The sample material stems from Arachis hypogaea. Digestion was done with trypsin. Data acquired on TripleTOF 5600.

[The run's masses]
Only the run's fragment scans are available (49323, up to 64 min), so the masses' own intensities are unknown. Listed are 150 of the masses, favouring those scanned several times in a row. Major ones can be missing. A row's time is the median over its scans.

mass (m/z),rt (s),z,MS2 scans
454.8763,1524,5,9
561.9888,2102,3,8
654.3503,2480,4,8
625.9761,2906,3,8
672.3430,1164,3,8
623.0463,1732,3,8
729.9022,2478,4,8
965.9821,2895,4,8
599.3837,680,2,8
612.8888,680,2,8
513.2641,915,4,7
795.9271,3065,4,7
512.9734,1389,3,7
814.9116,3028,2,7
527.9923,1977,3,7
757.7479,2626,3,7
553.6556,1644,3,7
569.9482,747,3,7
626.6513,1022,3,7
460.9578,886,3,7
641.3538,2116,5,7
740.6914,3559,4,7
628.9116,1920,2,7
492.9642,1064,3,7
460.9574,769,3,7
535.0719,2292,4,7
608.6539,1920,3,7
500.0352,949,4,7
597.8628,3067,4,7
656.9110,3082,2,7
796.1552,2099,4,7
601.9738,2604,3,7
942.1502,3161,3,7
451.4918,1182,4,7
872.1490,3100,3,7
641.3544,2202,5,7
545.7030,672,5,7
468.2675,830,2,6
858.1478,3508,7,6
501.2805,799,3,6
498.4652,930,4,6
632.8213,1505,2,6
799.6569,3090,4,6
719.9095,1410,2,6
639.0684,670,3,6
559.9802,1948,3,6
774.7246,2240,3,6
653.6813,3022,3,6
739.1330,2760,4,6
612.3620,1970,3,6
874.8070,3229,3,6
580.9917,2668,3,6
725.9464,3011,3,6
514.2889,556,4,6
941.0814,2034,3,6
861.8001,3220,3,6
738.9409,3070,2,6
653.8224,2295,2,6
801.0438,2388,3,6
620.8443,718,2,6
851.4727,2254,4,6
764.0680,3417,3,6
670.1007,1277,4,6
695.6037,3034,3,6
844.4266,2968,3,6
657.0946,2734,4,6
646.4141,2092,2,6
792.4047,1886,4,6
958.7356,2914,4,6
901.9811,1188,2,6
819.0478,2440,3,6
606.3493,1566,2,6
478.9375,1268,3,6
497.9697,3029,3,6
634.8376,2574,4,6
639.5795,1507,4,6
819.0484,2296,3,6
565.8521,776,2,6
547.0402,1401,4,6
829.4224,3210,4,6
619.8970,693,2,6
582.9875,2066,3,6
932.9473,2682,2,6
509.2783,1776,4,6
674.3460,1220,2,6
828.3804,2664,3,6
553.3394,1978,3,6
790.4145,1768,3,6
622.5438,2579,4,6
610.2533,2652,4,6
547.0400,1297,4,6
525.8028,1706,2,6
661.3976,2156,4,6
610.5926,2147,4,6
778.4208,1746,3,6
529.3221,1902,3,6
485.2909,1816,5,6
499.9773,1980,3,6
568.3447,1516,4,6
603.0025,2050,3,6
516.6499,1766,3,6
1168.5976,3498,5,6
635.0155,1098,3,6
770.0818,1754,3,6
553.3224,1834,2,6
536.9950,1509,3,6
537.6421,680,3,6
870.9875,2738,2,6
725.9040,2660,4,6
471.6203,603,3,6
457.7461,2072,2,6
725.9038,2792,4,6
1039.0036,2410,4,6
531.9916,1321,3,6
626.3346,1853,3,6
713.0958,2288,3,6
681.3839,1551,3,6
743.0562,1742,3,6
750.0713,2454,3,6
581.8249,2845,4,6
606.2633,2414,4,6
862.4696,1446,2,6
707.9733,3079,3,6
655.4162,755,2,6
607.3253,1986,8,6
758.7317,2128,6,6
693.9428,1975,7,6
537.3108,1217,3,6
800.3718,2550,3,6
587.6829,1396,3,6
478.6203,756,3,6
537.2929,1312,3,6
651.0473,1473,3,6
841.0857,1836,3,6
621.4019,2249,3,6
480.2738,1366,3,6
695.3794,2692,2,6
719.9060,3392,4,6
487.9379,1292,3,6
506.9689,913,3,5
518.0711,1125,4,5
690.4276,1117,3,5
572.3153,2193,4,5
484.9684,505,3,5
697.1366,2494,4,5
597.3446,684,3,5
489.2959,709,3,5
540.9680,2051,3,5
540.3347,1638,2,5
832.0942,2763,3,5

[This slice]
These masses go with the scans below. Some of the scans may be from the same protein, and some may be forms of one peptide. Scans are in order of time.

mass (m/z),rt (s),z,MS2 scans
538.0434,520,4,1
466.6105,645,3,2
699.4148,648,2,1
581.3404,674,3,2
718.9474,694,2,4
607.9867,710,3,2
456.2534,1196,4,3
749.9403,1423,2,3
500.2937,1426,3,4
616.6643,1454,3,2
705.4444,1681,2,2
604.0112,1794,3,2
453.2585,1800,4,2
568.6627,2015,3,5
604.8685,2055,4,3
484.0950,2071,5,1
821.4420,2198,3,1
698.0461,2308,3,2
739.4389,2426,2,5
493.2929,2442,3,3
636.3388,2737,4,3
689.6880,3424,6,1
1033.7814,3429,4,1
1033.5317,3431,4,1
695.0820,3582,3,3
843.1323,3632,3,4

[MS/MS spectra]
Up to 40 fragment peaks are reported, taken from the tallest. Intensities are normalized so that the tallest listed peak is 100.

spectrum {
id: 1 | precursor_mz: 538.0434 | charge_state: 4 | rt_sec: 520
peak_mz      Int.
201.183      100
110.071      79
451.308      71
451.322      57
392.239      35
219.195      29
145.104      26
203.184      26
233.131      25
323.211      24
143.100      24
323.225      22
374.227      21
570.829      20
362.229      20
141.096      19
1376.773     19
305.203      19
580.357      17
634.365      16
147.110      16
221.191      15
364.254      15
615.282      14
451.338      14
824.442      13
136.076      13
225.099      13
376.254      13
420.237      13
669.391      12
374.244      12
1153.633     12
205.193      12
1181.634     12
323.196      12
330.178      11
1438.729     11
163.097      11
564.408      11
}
Assigned peaks: 451.322 (y1), 564.408 (y2), 392.239 (b1), 824.442 (b5), 1181.634 (b8), 1438.729 (b10), 669.391 (b4-H2O), 364.254 (a1), 1153.633 (a8), 615.282 (internal-PPYQE), 110.071 (imm(H)), 136.076 (imm(Y))
Top candidate: [iTRAQ8plex]-SPPTHPPYQEM[Oxidation]IK[iTRAQ8plex] [0.99]
From: H15 domain-containing protein (Ahy_A02g008888, A0A445EFE6)

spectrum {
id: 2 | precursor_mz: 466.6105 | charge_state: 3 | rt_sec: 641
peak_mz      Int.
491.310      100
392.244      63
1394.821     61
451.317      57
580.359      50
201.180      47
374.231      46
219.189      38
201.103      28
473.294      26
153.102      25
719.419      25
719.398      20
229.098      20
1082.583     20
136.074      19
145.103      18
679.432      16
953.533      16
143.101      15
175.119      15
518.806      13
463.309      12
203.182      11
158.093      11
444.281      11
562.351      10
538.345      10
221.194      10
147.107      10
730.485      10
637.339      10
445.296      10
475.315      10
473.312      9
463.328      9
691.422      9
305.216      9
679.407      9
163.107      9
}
Assigned peaks: 451.317 (y1), 580.359 (y2), 679.432 (y3), 392.244 (b1), 491.310 (b2), 719.398 (b4), 562.351 (y2-H2O), 473.294 (b2-H2O)
Top candidate: [iTRAQ8plex]-SVPMVEK[iTRAQ8plex] [0.99]
From: Pyruvate kinase (Ahy_A04g020321, A0A445DHF2)

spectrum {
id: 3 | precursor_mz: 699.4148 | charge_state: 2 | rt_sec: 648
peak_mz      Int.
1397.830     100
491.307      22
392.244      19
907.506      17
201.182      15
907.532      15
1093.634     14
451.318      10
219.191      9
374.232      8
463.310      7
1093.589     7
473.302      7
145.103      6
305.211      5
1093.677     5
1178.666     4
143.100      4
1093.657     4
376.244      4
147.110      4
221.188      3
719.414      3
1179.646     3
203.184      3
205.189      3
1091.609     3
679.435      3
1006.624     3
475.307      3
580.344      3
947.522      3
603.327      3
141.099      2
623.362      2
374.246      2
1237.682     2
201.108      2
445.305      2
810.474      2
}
Same neutral mass as scan 2, at another charge and at about the same time. Recurring here: scan 2's b1, b2, b4, y1 and y3.
Assigned peaks: 451.318 (y1), 679.435 (y3), 810.474 (y4), 907.532 (y5), 392.244 (b1), 491.307 (b2), 719.414 (b4), 947.522 (b6), 473.302 (b2-H2O), 463.310 (a2), 1397.830 (precursor)
Top candidate: [iTRAQ8plex]-SVPMVEK[iTRAQ8plex] [0.99]
From: Pyruvate kinase (Ahy_A04g020321, A0A445DHF2)

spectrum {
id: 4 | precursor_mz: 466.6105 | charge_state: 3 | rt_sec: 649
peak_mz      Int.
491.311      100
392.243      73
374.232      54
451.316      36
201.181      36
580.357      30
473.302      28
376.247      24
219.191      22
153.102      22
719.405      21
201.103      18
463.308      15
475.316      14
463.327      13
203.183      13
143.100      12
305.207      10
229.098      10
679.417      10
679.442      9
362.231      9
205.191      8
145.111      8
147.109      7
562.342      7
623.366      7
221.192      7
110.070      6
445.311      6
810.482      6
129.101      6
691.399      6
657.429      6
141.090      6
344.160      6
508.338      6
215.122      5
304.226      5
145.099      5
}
The same precursor as scan 2 and at about the same time. Recurring here: that scan's b1, b2, b4, y1 and y2.
Assigned peaks: 451.316 (y1), 580.357 (y2), 392.243 (b1), 491.311 (b2), 719.405 (b4), 562.342 (y2-H2O), 473.302 (b2-H2O), 229.098 (internal-PM)
Top candidate: [iTRAQ8plex]-SVPMVEK[iTRAQ8plex] [0.99]
From: Pyruvate kinase (Ahy_A04g020321, A0A445DHF2)

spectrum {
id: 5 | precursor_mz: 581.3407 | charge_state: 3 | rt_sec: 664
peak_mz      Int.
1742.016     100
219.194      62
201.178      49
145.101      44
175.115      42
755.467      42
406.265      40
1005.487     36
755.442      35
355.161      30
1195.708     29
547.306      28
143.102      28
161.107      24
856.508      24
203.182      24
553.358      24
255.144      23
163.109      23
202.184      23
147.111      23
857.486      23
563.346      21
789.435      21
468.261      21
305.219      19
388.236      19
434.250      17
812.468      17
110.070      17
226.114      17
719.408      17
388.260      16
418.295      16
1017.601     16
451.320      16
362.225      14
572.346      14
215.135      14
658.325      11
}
Assigned peaks: 547.306 (y4), 789.435 (y6), 1005.487 (y8), 1195.708 (b5), 255.144 (y2-NH3), 658.325 (y5-H2O), 1742.016 (precursor)
Top candidate: [iTRAQ8plex]-K[iTRAQ8plex]SELEFQPR [0.90]
From: a variant or close relative of Dolichyl-diphosphooligosaccharide--protein glycosyltransferase subunit 1 (Ahy_A07g034914, A0A445CDB6)

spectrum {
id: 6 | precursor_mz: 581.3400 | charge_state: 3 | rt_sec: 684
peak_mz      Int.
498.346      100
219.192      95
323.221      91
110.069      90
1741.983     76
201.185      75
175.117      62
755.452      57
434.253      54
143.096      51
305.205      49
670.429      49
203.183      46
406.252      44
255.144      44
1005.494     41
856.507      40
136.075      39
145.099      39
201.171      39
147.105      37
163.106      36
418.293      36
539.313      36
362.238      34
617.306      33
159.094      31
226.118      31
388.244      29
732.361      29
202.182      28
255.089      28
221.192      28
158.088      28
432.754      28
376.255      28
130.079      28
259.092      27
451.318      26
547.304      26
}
Assigned peaks: 175.117 (y1), 547.304 (y4), 1005.494 (y8), 255.144 (y2-NH3)
Top candidate: [iTRAQ8plex]-K[iTRAQ8plex]SELEFQPR [0.90]
From: a variant or close relative of Dolichyl-diphosphooligosaccharide--protein glycosyltransferase subunit 1 (Ahy_A07g034914, A0A445CDB6)

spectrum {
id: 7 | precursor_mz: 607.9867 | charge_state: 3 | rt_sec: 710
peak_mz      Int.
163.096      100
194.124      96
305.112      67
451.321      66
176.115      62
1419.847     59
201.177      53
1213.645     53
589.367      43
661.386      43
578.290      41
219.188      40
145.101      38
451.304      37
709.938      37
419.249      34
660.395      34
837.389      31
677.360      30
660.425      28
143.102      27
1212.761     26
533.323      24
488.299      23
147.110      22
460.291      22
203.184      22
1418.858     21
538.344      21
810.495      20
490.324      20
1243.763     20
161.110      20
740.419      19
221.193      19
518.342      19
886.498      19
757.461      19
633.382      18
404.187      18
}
Assigned peaks: 578.290 (y5), 677.360 (y6), 837.389 (y7), 661.386 (b3), 886.498 (b5), 740.419 (b4-H2O), 633.382 (a3)
Top candidate: [iTRAQ8plex]-LNEPQVC[Carbamidomethyl]VSTTNR [0.90]
From: 3-isopropylmalate dehydratase large subunit (DS421_19g661390, A0A6B9VDU4)

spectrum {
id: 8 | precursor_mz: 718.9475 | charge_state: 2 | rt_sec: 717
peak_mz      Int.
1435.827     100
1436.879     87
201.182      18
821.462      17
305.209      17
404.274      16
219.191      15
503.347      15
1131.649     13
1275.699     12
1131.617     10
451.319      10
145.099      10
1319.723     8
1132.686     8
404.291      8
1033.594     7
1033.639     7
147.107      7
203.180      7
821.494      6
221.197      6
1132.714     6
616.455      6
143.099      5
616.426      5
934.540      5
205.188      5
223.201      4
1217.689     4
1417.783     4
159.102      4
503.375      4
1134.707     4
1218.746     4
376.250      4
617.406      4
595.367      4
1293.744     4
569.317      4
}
Assigned peaks: 451.319 (y1), 595.367 (y3), 821.462 (y5), 934.540 (y6), 1033.639 (y7), 404.274 (b1), 503.347 (b2), 616.426 (b3), 1436.879 (precursor), 305.209 (intact tag)
Top candidate: [iTRAQ8plex]-VVLPEGSK[iTRAQ8plex] [0.98]
From: Dolichyl-diphosphooligosaccharide--protein glycosyltransferase subunit 1 (Ahy_A07g034914, A0A445CDB6)

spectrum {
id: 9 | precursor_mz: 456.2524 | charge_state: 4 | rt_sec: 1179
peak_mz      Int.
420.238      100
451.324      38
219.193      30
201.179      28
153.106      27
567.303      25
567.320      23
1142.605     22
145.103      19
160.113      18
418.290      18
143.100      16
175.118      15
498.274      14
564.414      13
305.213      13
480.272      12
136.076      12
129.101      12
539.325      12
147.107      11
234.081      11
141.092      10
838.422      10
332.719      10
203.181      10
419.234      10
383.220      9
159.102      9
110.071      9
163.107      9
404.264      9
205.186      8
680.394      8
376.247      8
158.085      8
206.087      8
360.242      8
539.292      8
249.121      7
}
Assigned peaks: 175.118 (y1), 332.719 (y3++), 498.274 (y6++), 1142.605 (y7), 419.234 (y8+++), 420.238 (b1), 567.303 (b2), 680.394 (b3), 305.213 (intact tag)
Top candidate: [iTRAQ8plex]-DFLFESDGK[iTRAQ8plex]R [0.99]
From: Dolichyl-diphosphooligosaccharide--protein glycosyltransferase subunit 1 (Ahy_A07g034914, A0A445CDB6)

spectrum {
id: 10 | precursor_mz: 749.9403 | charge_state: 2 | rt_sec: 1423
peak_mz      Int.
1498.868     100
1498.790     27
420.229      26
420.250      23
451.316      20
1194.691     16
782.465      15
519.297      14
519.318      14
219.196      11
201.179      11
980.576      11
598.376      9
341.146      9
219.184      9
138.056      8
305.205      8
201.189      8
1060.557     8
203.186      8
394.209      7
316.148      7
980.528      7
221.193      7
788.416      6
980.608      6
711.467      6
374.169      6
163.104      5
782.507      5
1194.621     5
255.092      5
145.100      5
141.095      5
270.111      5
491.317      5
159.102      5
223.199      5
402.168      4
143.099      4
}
Assigned peaks: 451.316 (y1), 598.376 (y2), 711.467 (y3), 980.576 (y6), 519.318 (b2), 788.416 (b5), 491.317 (a2), 1498.868 (precursor)
Top candidate: [iTRAQ8plex]-DVPGDIFK[iTRAQ8plex] [0.98]
From: Glucose-6-phosphate 1-dehydrogenase (Ahy_B01g051373, A0A445ALT1)

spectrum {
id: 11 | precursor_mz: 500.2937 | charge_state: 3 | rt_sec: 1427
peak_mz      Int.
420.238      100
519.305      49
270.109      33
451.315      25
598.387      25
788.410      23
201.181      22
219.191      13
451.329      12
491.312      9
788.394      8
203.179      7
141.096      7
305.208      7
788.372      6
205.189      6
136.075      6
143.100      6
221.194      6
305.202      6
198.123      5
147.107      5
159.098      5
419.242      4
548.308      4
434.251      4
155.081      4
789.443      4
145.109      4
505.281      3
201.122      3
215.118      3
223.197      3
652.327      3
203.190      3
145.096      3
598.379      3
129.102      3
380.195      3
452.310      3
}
The same neutral mass as scan 10, at another charge and at about the same time. Recurring here: that scan's b2, b5, y1 and y2.
Assigned peaks: 451.315 (y1), 598.387 (y2), 420.238 (b1), 519.305 (b2), 788.410 (b5), 491.312 (a2), 155.081 (internal-PG), 270.109 (internal-PGD)
Top candidate: [iTRAQ8plex]-DVPGDIFK[iTRAQ8plex] [0.99]
From: Glucose-6-phosphate 1-dehydrogenase (Ahy_B01g051373, A0A445ALT1)

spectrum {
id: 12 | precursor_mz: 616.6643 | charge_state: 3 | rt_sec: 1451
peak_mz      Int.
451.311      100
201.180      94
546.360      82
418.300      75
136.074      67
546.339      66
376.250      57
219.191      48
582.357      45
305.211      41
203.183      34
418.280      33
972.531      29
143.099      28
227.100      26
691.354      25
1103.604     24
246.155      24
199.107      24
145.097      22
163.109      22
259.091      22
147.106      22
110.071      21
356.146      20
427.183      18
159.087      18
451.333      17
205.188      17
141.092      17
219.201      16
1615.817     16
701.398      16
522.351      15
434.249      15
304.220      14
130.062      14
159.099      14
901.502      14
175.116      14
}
Assigned peaks: 451.311 (y1), 582.357 (y2), 418.300 (b1), 546.360 (b2), 901.502 (b5), 972.531 (b6), 356.146 (internal-PEE), 427.183 (internal-PEEA), 136.074 (imm(Y)), 305.211 (intact tag)
Top candidate: [iTRAQ8plex]-LQPEEAMYMK[iTRAQ8plex] [0.99]
From: a variant or close relative of Glucose-6-phosphate 1-dehydrogenase (Ahy_B01g051373, A0A445ALT1)

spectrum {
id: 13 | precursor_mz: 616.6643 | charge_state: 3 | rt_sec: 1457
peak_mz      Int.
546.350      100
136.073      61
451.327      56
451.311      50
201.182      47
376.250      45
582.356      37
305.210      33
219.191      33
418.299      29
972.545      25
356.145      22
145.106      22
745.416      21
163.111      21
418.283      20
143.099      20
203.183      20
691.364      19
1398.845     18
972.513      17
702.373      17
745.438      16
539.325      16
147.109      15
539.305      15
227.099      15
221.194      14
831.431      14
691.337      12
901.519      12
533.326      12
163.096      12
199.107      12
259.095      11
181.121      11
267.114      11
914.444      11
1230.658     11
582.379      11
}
The same precursor as scan 12 and at about the same time. Shared peaks include scan 12's b1, b2, b6, y1 and y2.
Assigned peaks: 451.311 (y1), 582.356 (y2), 745.416 (y3), 418.299 (b1), 546.350 (b2), 972.545 (b6), 356.145 (internal-PEE), 136.073 (imm(Y)), 305.210 (intact tag)
Top candidate: [iTRAQ8plex]-LQPEEAMYMK[iTRAQ8plex] [0.99]
From: a variant or close relative of Glucose-6-phosphate 1-dehydrogenase (Ahy_B01g051373, A0A445ALT1)

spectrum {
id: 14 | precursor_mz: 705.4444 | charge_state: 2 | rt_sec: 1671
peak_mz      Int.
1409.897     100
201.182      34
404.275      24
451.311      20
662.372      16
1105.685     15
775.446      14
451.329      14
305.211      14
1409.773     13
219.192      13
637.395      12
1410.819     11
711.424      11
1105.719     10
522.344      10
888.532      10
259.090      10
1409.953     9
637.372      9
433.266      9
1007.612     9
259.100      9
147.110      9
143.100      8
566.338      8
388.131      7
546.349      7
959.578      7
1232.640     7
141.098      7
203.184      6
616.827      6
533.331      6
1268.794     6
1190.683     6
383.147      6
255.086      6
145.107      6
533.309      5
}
Assigned peaks: 451.311 (y1), 404.275 (b1), 533.331 (b2), 662.372 (b3), 775.446 (b4), 888.532 (b5), 959.578 (b6), 305.211 (intact tag)
Top candidate: [iTRAQ8plex]-VEELIAK[iTRAQ8plex] [0.75]
From: Dolichyl-diphosphooligosaccharide--protein glycosyltransferase subunit 1 (Ahy_A07g034914, A0A445CDB6), if the peptide is right

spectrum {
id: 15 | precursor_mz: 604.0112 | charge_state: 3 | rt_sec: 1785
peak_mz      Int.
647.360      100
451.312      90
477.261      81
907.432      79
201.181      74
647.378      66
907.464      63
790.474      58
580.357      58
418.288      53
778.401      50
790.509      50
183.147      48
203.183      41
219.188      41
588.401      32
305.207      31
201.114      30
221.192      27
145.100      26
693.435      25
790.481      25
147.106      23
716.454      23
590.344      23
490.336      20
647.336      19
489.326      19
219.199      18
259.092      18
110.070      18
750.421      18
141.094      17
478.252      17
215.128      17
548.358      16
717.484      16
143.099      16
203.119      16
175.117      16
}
Assigned peaks: 451.312 (y1), 580.357 (y2), 693.435 (y3), 790.509 (y4), 477.261 (b2), 590.344 (b3), 647.360 (b4), 778.401 (b5), 907.464 (b6)
Top candidate: [iTRAQ8plex]-GDLGMEIPIEK[iTRAQ8plex] [0.99]
From: Pyruvate kinase (Ahy_A04g020321, A0A445DHF2)

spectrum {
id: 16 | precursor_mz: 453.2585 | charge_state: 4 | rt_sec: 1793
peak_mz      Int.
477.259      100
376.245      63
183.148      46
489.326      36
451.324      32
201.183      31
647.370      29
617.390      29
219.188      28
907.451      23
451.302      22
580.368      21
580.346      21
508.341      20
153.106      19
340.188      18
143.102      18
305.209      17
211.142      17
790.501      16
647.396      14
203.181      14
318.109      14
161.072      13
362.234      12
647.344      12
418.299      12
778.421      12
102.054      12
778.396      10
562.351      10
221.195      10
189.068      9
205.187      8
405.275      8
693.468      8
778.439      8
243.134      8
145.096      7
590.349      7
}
Same neutral mass as scan 15, at another charge and at about the same time. Shared peaks include that scan's b2, b3, b4, b5, b6, y1, y2 and y4.
Assigned peaks: 451.324 (y1), 580.368 (y2), 790.501 (y4), 362.234 (b1), 477.259 (b2), 590.349 (b3), 647.370 (b4), 778.396 (b5), 907.451 (b6), 562.351 (a3), 340.188 (internal-EIP), 102.054 (imm(E))
Top candidate: [iTRAQ8plex]-GDLGMEIPIEK[iTRAQ8plex] [0.99]
From: Pyruvate kinase (Ahy_A04g020321, A0A445DHF2)

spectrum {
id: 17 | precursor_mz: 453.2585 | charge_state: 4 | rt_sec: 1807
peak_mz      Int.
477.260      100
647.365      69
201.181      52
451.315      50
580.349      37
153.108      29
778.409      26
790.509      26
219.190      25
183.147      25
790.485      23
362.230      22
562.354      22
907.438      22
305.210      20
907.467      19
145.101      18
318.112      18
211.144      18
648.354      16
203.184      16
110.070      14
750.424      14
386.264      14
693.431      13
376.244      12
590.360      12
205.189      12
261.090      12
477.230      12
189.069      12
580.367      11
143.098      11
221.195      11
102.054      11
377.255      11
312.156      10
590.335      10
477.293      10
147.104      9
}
Same precursor as scan 16 and at about the same time. Recurring here: scan 16's b2, b3, b4, b5, b6, y1, y2 and y4.
Assigned peaks: 451.315 (y1), 580.367 (y2), 790.509 (y4), 362.230 (b1), 477.260 (b2), 590.335 (b3), 647.365 (b4), 778.409 (b5), 907.438 (b6), 562.354 (a3), 183.147 (internal-IP-CO), 189.069 (internal-GM), 211.144 (internal-IP), 261.090 (internal-ME), 318.112 (internal-GME), 102.054 (imm(E)), 305.210 (intact tag)
Top candidate: [iTRAQ8plex]-GDLGMEIPIEK[iTRAQ8plex] [0.99]
From: Pyruvate kinase (Ahy_A04g020321, A0A445DHF2)

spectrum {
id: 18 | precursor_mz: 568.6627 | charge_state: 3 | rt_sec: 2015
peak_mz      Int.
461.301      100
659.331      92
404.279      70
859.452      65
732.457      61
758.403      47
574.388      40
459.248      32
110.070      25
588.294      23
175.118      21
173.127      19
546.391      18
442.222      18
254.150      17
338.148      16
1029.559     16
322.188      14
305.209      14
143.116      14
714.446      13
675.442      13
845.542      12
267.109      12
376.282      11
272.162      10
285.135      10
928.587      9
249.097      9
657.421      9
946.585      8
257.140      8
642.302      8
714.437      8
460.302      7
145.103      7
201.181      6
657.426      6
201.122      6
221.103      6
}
Assigned peaks: 175.118 (y1), 322.188 (y2), 459.248 (y3), 588.294 (y4), 659.331 (y5), 758.403 (y6), 859.452 (y7), 1029.559 (y9), 404.279 (b1), 461.301 (b2), 574.388 (b3), 675.442 (b4), 732.457 (b5), 845.542 (b6), 946.585 (b7), 442.222 (y3-NH3), 642.302 (y5-NH3), 657.426 (b4-H2O), 714.446 (b5-H2O), 928.587 (b7-H2O), 376.282 (a1), 546.391 (a3), 173.127 (internal-TV-CO), 201.122 (internal-TV), 249.097 (internal-EH-H2O), 254.150 (internal-GLT-H2O), 257.140 (internal-HF-CO), 267.109 (internal-EH), 272.162 (internal-GLT), 285.135 (internal-HF), 338.148 (internal-AEH), 110.070 (imm(H))
Top candidate: [iTRAQ8plex]-VGLTGLTVAEHFR [0.99]
From: ATP synthase subunit beta (Ahy_B09g099922, A0A444XW75)

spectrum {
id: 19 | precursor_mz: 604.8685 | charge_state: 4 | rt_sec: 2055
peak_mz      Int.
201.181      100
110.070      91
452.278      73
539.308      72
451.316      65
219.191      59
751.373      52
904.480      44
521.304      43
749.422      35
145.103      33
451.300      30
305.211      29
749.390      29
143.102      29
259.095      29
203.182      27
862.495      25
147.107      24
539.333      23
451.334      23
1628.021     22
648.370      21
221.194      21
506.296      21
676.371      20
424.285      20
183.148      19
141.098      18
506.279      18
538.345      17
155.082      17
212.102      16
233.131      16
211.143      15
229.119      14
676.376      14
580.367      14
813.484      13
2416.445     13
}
Assigned peaks: 451.316 (y1), 580.367 (y2), 1628.021 (y12), 452.278 (b1), 539.308 (b2), 676.371 (b3), 904.480 (b5), 862.495 (b13++), 521.304 (b2-H2O), 424.285 (a1), 648.370 (a3), 2416.445 (precursor), 229.119 (internal-LD), 110.070 (imm(H)), 305.211 (intact tag)
Top candidate: [iTRAQ8plex]-FSHLDLVGRPVVVLEK[iTRAQ8plex] [0.99]
From: Dolichyl-diphosphooligosaccharide--protein glycosyltransferase subunit 1 (Ahy_A07g034914, A0A445CDB6)

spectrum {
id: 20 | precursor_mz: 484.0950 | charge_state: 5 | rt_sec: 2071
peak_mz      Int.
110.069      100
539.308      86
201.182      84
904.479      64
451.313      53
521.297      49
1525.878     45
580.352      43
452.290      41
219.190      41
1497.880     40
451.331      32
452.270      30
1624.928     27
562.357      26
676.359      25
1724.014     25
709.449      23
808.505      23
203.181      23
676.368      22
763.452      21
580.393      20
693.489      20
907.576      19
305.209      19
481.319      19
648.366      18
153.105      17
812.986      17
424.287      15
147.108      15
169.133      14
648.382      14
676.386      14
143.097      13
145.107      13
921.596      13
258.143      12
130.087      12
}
The same neutral mass as scan 19, in a different charge state and at about the same time. Shared peaks include scan 19's b2, b3, b5 and y1.
Assigned peaks: 451.313 (y1), 580.352 (y2), 452.290 (b1), 539.308 (b2), 676.368 (b3), 904.479 (b5), 1525.878 (b11), 763.452 (b11++), 1624.928 (b12), 812.986 (b12++), 1724.014 (b13), 562.357 (y2-H2O), 521.297 (b2-H2O), 424.287 (a1), 648.382 (a3), 1497.880 (a11), 110.069 (imm(H)), 305.209 (intact tag)
Top candidate: [iTRAQ8plex]-FSHLDLVGRPVVVLEK[iTRAQ8plex] [0.99]
From: Dolichyl-diphosphooligosaccharide--protein glycosyltransferase subunit 1 (Ahy_A07g034914, A0A445CDB6)

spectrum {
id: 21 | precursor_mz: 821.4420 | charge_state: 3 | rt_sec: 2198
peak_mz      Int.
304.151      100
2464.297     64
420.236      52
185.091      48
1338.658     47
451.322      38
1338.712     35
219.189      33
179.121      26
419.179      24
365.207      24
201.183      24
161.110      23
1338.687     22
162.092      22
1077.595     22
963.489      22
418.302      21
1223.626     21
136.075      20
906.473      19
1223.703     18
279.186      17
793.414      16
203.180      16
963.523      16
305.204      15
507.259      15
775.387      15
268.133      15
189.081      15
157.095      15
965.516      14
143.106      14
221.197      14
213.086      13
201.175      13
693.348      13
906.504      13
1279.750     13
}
Assigned peaks: 451.322 (y1), 136.075 (imm(Y))
Top candidate: [iTRAQ8plex]-EGNDLYREMIESGVIK[iTRAQ8plex] selected as M+1 [0.30]; alternatively [iTRAQ8plex]-EGN[Deamidated]DLYREMIESGVIK[iTRAQ8plex] [0.15]; alternatively [iTRAQ8plex]-RSSELSSAERQEISM[Oxidation]K[iTRAQ8plex] [0.15]
From: ATP synthase subunit beta (Ahy_B09g099922, A0A444XW75), if the peptide is right

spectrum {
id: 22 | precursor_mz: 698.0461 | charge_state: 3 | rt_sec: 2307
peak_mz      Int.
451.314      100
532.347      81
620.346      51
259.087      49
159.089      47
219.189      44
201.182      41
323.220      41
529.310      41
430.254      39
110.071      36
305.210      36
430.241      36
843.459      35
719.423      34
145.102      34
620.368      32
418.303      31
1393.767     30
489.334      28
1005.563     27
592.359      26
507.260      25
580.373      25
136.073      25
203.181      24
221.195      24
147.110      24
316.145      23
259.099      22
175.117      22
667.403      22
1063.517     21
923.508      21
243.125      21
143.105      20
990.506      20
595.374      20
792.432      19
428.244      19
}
Assigned peaks: 175.117 (y1), 430.241 (y4), 529.310 (y5), 843.459 (y7), 990.506 (y8), 620.346 (b3), 719.423 (b4), 1005.563 (b8), 592.359 (a3), 159.089 (imm(W)), 305.210 (intact tag)
Top candidate: [iTRAQ8plex]-DSIVATGGPFWQVPTGR [0.99]
From: Peroxidase (Ahy_A08g039642, A0A445BWX1)

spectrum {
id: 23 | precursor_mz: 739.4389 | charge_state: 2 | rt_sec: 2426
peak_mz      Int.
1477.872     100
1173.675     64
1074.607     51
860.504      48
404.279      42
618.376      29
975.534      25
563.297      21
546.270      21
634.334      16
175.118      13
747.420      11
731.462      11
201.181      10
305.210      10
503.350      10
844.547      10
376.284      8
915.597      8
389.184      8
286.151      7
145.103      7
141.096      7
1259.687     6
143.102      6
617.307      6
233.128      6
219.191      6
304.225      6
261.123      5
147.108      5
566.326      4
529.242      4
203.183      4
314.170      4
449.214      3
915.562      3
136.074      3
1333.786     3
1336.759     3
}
Assigned peaks: 175.118 (y1), 563.297 (y4), 634.334 (y5), 747.420 (y6), 860.504 (y7), 975.534 (y8), 1074.607 (y9), 404.279 (b1), 503.350 (b2), 618.376 (b3), 731.462 (b4), 844.547 (b5), 915.597 (b6), 286.151 (y2-NH3), 449.214 (y3-NH3), 546.270 (y4-NH3), 617.307 (y5-NH3), 376.284 (a1), 1477.872 (precursor), 233.128 (internal-PY-CO), 261.123 (internal-PY), 389.184 (internal-PYQ), 136.074 (imm(Y))
Top candidate: [iTRAQ8plex]-VVDLLAPYQR [0.99]
From: ATP synthase subunit beta (Ahy_B09g099922, A0A444XW75)

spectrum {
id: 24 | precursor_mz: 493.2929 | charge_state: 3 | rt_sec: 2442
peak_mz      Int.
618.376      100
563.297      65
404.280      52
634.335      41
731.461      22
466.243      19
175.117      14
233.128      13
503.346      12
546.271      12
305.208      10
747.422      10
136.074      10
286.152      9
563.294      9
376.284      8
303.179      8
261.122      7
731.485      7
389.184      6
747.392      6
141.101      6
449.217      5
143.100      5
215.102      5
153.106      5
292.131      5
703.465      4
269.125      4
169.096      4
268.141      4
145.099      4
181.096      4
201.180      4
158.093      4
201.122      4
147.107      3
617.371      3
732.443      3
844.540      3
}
Same neutral mass as scan 23, at another charge and at about the same time. Shared peaks include that scan's b2, b3, b4, b5, y1, y4, y5 and y6.
Assigned peaks: 175.117 (y1), 303.179 (y2), 466.243 (y3), 563.294 (y4), 634.335 (y5), 747.422 (y6), 404.280 (b1), 503.346 (b2), 618.376 (b3), 731.461 (b4), 844.540 (b5), 158.093 (y1-NH3), 286.152 (y2-NH3), 449.217 (y3-NH3), 546.271 (y4-NH3), 376.284 (a1), 703.465 (a4), 141.101 (internal-AP-CO), 169.096 (internal-AP), 215.102 (internal-VD), 233.128 (internal-PY-CO), 261.122 (internal-PY), 292.131 (internal-YQ), 389.184 (internal-PYQ), 136.074 (imm(Y))
Top candidate: [iTRAQ8plex]-VVDLLAPYQR [0.99]
From: ATP synthase subunit beta (Ahy_B09g099922, A0A444XW75)

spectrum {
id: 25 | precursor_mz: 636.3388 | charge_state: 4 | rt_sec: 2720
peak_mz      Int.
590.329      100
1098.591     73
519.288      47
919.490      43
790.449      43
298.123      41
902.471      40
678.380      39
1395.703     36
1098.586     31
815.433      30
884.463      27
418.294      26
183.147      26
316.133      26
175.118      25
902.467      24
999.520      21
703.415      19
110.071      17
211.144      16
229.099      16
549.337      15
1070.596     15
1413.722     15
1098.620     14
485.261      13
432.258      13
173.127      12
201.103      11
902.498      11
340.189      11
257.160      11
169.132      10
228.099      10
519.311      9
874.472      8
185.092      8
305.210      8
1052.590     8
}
Assigned peaks: 175.118 (y1), 432.258 (y4), 519.288 (y5), 590.329 (y6), 703.415 (y7), 790.449 (y8), 919.490 (y9), 418.294 (b1), 549.337 (b2), 678.380 (b3), 815.433 (b4), 902.471 (b5), 999.520 (b6), 1098.591 (b7), 1413.722 (b10), 257.160 (y2-NH3), 902.467 (y9-NH3), 884.463 (b5-H2O), 1395.703 (b10-H2O), 874.472 (a5), 1070.596 (a7), 183.147 (internal-PL-CO), 185.092 (internal-SP), 201.103 (internal-PM-CO), 211.144 (internal-PL), 229.099 (internal-PM), 298.123 (internal-PMS-H2O), 316.133 (internal-PMS), 340.189 (internal-PLE), 110.071 (imm(H)), 305.210 (intact tag)
Top candidate: [iTRAQ8plex]-IMEHSPVPMSPLESLASSAVR [0.99]
From: Pyruvate kinase (Ahy_A04g020321, A0A445DHF2)

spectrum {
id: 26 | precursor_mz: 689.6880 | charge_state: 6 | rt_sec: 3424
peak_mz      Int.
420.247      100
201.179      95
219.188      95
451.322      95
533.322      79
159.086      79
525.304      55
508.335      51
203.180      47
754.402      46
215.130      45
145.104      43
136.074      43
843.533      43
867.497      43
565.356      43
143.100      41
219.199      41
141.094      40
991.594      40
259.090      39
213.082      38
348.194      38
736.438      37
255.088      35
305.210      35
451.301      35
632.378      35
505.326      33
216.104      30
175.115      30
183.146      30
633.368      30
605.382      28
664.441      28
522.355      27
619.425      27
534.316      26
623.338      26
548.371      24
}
Assigned peaks: 451.322 (y1), 508.335 (y2), 736.438 (y4), 754.402 (b5), 867.497 (b6), 534.316 (b8++), 525.304 (b2-H2O), 305.210 (intact tag)
Top candidate: [iTRAQ8plex]-HTGPGLLSMANAGPDTN[Deamidated]GSQFFITTVTTSWLDGK[iTRAQ8plex] selected as M+2 [0.45]; alternatively [iTRAQ8plex]-HTGPGLLSMAN[Deamidated]AGPDTNGSQFFITTVTTSWLDGK[iTRAQ8plex] selected as M+2 [0.05]; alternatively [iTRAQ8plex]-HTGPGLLSMANAGPDTNGSQFFITTVTTSWLDGK[iTRAQ8plex] selected as M+3 [0.05]
A deamidated peptide is hard to tell from a heavier isotope of the unmodified one.
From: Peptidyl-prolyl cis-trans isomerase (Ahy_A01g004413, A0A445EW07), if the peptide is right

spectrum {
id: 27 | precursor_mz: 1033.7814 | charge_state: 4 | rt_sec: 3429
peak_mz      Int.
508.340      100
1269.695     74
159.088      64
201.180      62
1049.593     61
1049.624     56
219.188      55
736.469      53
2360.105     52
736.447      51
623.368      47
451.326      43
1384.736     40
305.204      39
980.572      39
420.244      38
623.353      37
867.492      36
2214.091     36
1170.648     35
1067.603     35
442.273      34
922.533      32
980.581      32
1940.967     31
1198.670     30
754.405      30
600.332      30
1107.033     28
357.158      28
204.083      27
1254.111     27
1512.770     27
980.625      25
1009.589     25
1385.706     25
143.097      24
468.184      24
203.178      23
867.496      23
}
Assigned peaks: 451.326 (y1), 508.340 (y2), 623.368 (y3), 736.447 (y4), 922.533 (y5), 442.273 (b1), 600.332 (b3), 754.405 (b5), 867.496 (b6), 980.581 (b7), 1067.603 (b8), 1198.670 (b9), 1269.695 (b10), 1384.736 (b11), 1512.770 (b13), 1940.967 (b17), 1107.033 (b20++), 2360.105 (b21), 1254.111 (b22++), 1049.593 (b8-H2O)
Top candidate: [iTRAQ8plex]-HTGPGLLSMAN[Deamidated]AGPDTN[Deamidated]GSQFFITTVTTSWLDGK[iTRAQ8plex] [0.85]
From: Peptidyl-prolyl cis-trans isomerase (Ahy_A01g004413, A0A445EW07)

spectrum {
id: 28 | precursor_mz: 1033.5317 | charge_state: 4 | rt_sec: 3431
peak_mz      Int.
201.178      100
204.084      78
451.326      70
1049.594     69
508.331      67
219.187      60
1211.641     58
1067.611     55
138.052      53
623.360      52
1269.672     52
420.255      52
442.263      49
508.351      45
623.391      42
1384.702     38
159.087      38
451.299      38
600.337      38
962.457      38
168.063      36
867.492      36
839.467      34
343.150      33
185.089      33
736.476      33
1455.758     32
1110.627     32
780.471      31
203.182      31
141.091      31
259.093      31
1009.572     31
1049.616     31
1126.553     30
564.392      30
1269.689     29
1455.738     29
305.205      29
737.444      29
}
Assigned peaks: 451.326 (y1), 508.331 (y2), 623.360 (y3), 1009.572 (y6), 1110.627 (y7), 1211.641 (y8), 442.263 (b1), 600.337 (b3), 867.492 (b6), 1067.611 (b8), 1269.689 (b10), 1049.594 (b8-H2O)
Top candidate: [iTRAQ8plex]-HTGPGLLSMANAGPDTN[Deamidated]GSQFFITTVTTSWLDGK[iTRAQ8plex] [0.40]; alternatively [iTRAQ8plex]-HTGPGLLSMAN[Deamidated]AGPDTNGSQFFITTVTTSWLDGK[iTRAQ8plex] [0.30]; alternatively [iTRAQ8plex]-HTGPGLLSMANAGPDTNGSQFFITTVTTSWLDGK[iTRAQ8plex] selected as M+1 [0.15]
From: Peptidyl-prolyl cis-trans isomerase (Ahy_A01g004413, A0A445EW07)

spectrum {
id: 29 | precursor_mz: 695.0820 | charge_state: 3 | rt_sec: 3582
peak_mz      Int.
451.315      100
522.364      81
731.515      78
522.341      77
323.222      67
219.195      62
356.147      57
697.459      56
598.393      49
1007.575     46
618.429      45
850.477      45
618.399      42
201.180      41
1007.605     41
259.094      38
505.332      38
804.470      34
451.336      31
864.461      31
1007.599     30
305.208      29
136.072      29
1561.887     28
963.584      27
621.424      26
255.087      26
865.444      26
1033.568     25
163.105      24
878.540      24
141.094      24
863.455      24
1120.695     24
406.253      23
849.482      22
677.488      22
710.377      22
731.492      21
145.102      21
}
Assigned peaks: 451.315 (y1), 522.364 (y2), 621.424 (y3), 850.477 (y5), 963.584 (y6), 406.253 (b1), 505.332 (b2), 731.492 (b4), 878.540 (b5), 1007.575 (b6), 1561.887 (b11)
Top candidate: [iTRAQ8plex]-TVLIM[Oxidation]ELIN[Deamidated]NVAK[iTRAQ8plex] [0.50]; alternatively [iTRAQ8plex]-TVLIM[Oxidation]ELINN[Deamidated]VAK[iTRAQ8plex] [0.45]
The site of the modification is ambiguous.
From: ATP synthase subunit beta (Ahy_B09g099922, A0A444XW75)

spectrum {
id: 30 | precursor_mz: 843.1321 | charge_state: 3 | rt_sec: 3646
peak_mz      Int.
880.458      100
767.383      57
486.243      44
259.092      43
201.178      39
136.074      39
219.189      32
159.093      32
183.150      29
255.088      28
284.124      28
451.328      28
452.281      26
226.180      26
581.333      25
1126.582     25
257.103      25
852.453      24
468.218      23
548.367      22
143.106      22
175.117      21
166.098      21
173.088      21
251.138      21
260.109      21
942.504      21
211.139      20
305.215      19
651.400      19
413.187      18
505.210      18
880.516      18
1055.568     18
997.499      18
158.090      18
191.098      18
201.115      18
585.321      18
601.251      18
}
Assigned peaks: 175.117 (y1), 486.243 (y4), 1055.568 (y9), 1126.582 (y10), 452.281 (b1), 581.333 (b2), 767.383 (b4), 880.458 (b5), 158.090 (y1-NH3), 305.215 (intact tag)
Top candidate: [iTRAQ8plex]-FEEGLPPILTALEVLDHSSR [0.90]
From: ATP synthase subunit beta (Ahy_B09g099922, A0A444XW75)

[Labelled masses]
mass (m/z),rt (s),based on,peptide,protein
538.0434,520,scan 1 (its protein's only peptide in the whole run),[iTRAQ8plex]-SPPTHPPYQEM[Oxidation]IK[iTRAQ8plex],H15 domain-containing protein (A0A445EFE6) (rests on one peptide)
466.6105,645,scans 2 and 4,[iTRAQ8plex]-SVPMVEK[iTRAQ8plex],Pyruvate kinase (A0A445DHF2)
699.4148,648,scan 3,[iTRAQ8plex]-SVPMVEK[iTRAQ8plex],Pyruvate kinase (A0A445DHF2)
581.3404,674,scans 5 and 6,[iTRAQ8plex]-K[iTRAQ8plex]SELEFQPR,a variant or close relative of Dolichyl-diphosphooligosaccharide--protein glycosyltransferase subunit 1 (A0A445CDB6)
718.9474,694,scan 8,[iTRAQ8plex]-VVLPEGSK[iTRAQ8plex],Dolichyl-diphosphooligosaccharide--protein glycosyltransferase subunit 1 (A0A445CDB6)
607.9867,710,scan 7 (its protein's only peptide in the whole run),[iTRAQ8plex]-LNEPQVC[Carbamidomethyl]VSTTNR,3-isopropylmalate dehydratase large subunit (A0A6B9VDU4) (rests on one peptide)
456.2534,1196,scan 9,[iTRAQ8plex]-DFLFESDGK[iTRAQ8plex]R,Dolichyl-diphosphooligosaccharide--protein glycosyltransferase subunit 1 (A0A445CDB6)
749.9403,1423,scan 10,[iTRAQ8plex]-DVPGDIFK[iTRAQ8plex],Glucose-6-phosphate 1-dehydrogenase (A0A445ALT1)
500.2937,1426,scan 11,[iTRAQ8plex]-DVPGDIFK[iTRAQ8plex],Glucose-6-phosphate 1-dehydrogenase (A0A445ALT1)
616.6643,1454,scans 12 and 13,[iTRAQ8plex]-LQPEEAMYMK[iTRAQ8plex],a variant or close relative of Glucose-6-phosphate 1-dehydrogenase (A0A445ALT1)
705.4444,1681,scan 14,[iTRAQ8plex]-VEELIAK[iTRAQ8plex] (uncertain),"Dolichyl-diphosphooligosaccharide--protein glycosyltransferase subunit 1 (A0A445CDB6), if the peptide is right"
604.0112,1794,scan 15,[iTRAQ8plex]-GDLGMEIPIEK[iTRAQ8plex],Pyruvate kinase (A0A445DHF2)
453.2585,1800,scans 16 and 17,[iTRAQ8plex]-GDLGMEIPIEK[iTRAQ8plex],Pyruvate kinase (A0A445DHF2)
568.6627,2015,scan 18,[iTRAQ8plex]-VGLTGLTVAEHFR,ATP synthase subunit beta (A0A444XW75)
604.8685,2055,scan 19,[iTRAQ8plex]-FSHLDLVGRPVVVLEK[iTRAQ8plex],Dolichyl-diphosphooligosaccharide--protein glycosyltransferase subunit 1 (A0A445CDB6)
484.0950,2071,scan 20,[iTRAQ8plex]-FSHLDLVGRPVVVLEK[iTRAQ8plex],Dolichyl-diphosphooligosaccharide--protein glycosyltransferase subunit 1 (A0A445CDB6)
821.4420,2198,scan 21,[iTRAQ8plex]-EGNDLYREMIESGVIK[iTRAQ8plex] selected as M+1 (only a guess),"ATP synthase subunit beta (A0A444XW75), if the peptide is right"
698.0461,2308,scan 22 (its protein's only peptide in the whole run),[iTRAQ8plex]-DSIVATGGPFWQVPTGR,Peroxidase (A0A445BWX1) (rests on one peptide)
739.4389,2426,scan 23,[iTRAQ8plex]-VVDLLAPYQR,ATP synthase subunit beta (A0A444XW75)
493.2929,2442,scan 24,[iTRAQ8plex]-VVDLLAPYQR,ATP synthase subunit beta (A0A444XW75)
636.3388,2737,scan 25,[iTRAQ8plex]-IMEHSPVPMSPLESLASSAVR,Pyruvate kinase (A0A445DHF2)
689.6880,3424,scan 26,[iTRAQ8plex]-HTGPGLLSMANAGPDTN[Deamidated]GSQFFITTVTTSWLDGK[iTRAQ8plex] selected as M+2 (only a guess),"Peptidyl-prolyl cis-trans isomerase (A0A445EW07), if the peptide is right"
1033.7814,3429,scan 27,[iTRAQ8plex]-HTGPGLLSMAN[Deamidated]AGPDTN[Deamidated]GSQFFITTVTTSWLDGK[iTRAQ8plex],Peptidyl-prolyl cis-trans isomerase (A0A445EW07)
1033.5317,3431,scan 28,[iTRAQ8plex]-HTGPGLLSMANAGPDTN[Deamidated]GSQFFITTVTTSWLDGK[iTRAQ8plex] (modification uncertain),Peptidyl-prolyl cis-trans isomerase (A0A445EW07)
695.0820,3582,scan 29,[iTRAQ8plex]-TVLIM[Oxidation]ELIN[Deamidated]NVAK[iTRAQ8plex] (site uncertain),ATP synthase subunit beta (A0A444XW75)
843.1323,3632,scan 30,[iTRAQ8plex]-FEEGLPPILTALEVLDHSSR,ATP synthase subunit beta (A0A444XW75)

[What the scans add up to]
- Scans 2, 3, 4, 15, 16, 17 and 25: 3 peptides of Pyruvate kinase (Ahy_A04g020321, A0A445DHF2). These scans cover residues 31-37, 262-272 and 365-385 of its 507 residues.
- Scans 5, 6, 8, 9, 19 and 20: 4 peptides of Dolichyl-diphosphooligosaccharide--protein glycosyltransferase subunit 1 (Ahy_A07g034914, A0A445CDB6) or of its close relatives. Scan 14 may belong here too.
- Scans 10, 11, 12 and 13: 2 peptides of Glucose-6-phosphate 1-dehydrogenase (Ahy_B01g051373, A0A445ALT1) or of its close relatives.
- Scans 18, 23, 24, 29 and 30: 4 peptides of ATP synthase subunit beta (Ahy_B09g099922, A0A444XW75). These scans cover residues 104-123, 228-237, 252-264 and 323-335 of its 570 residues. Scan 21 may belong here too.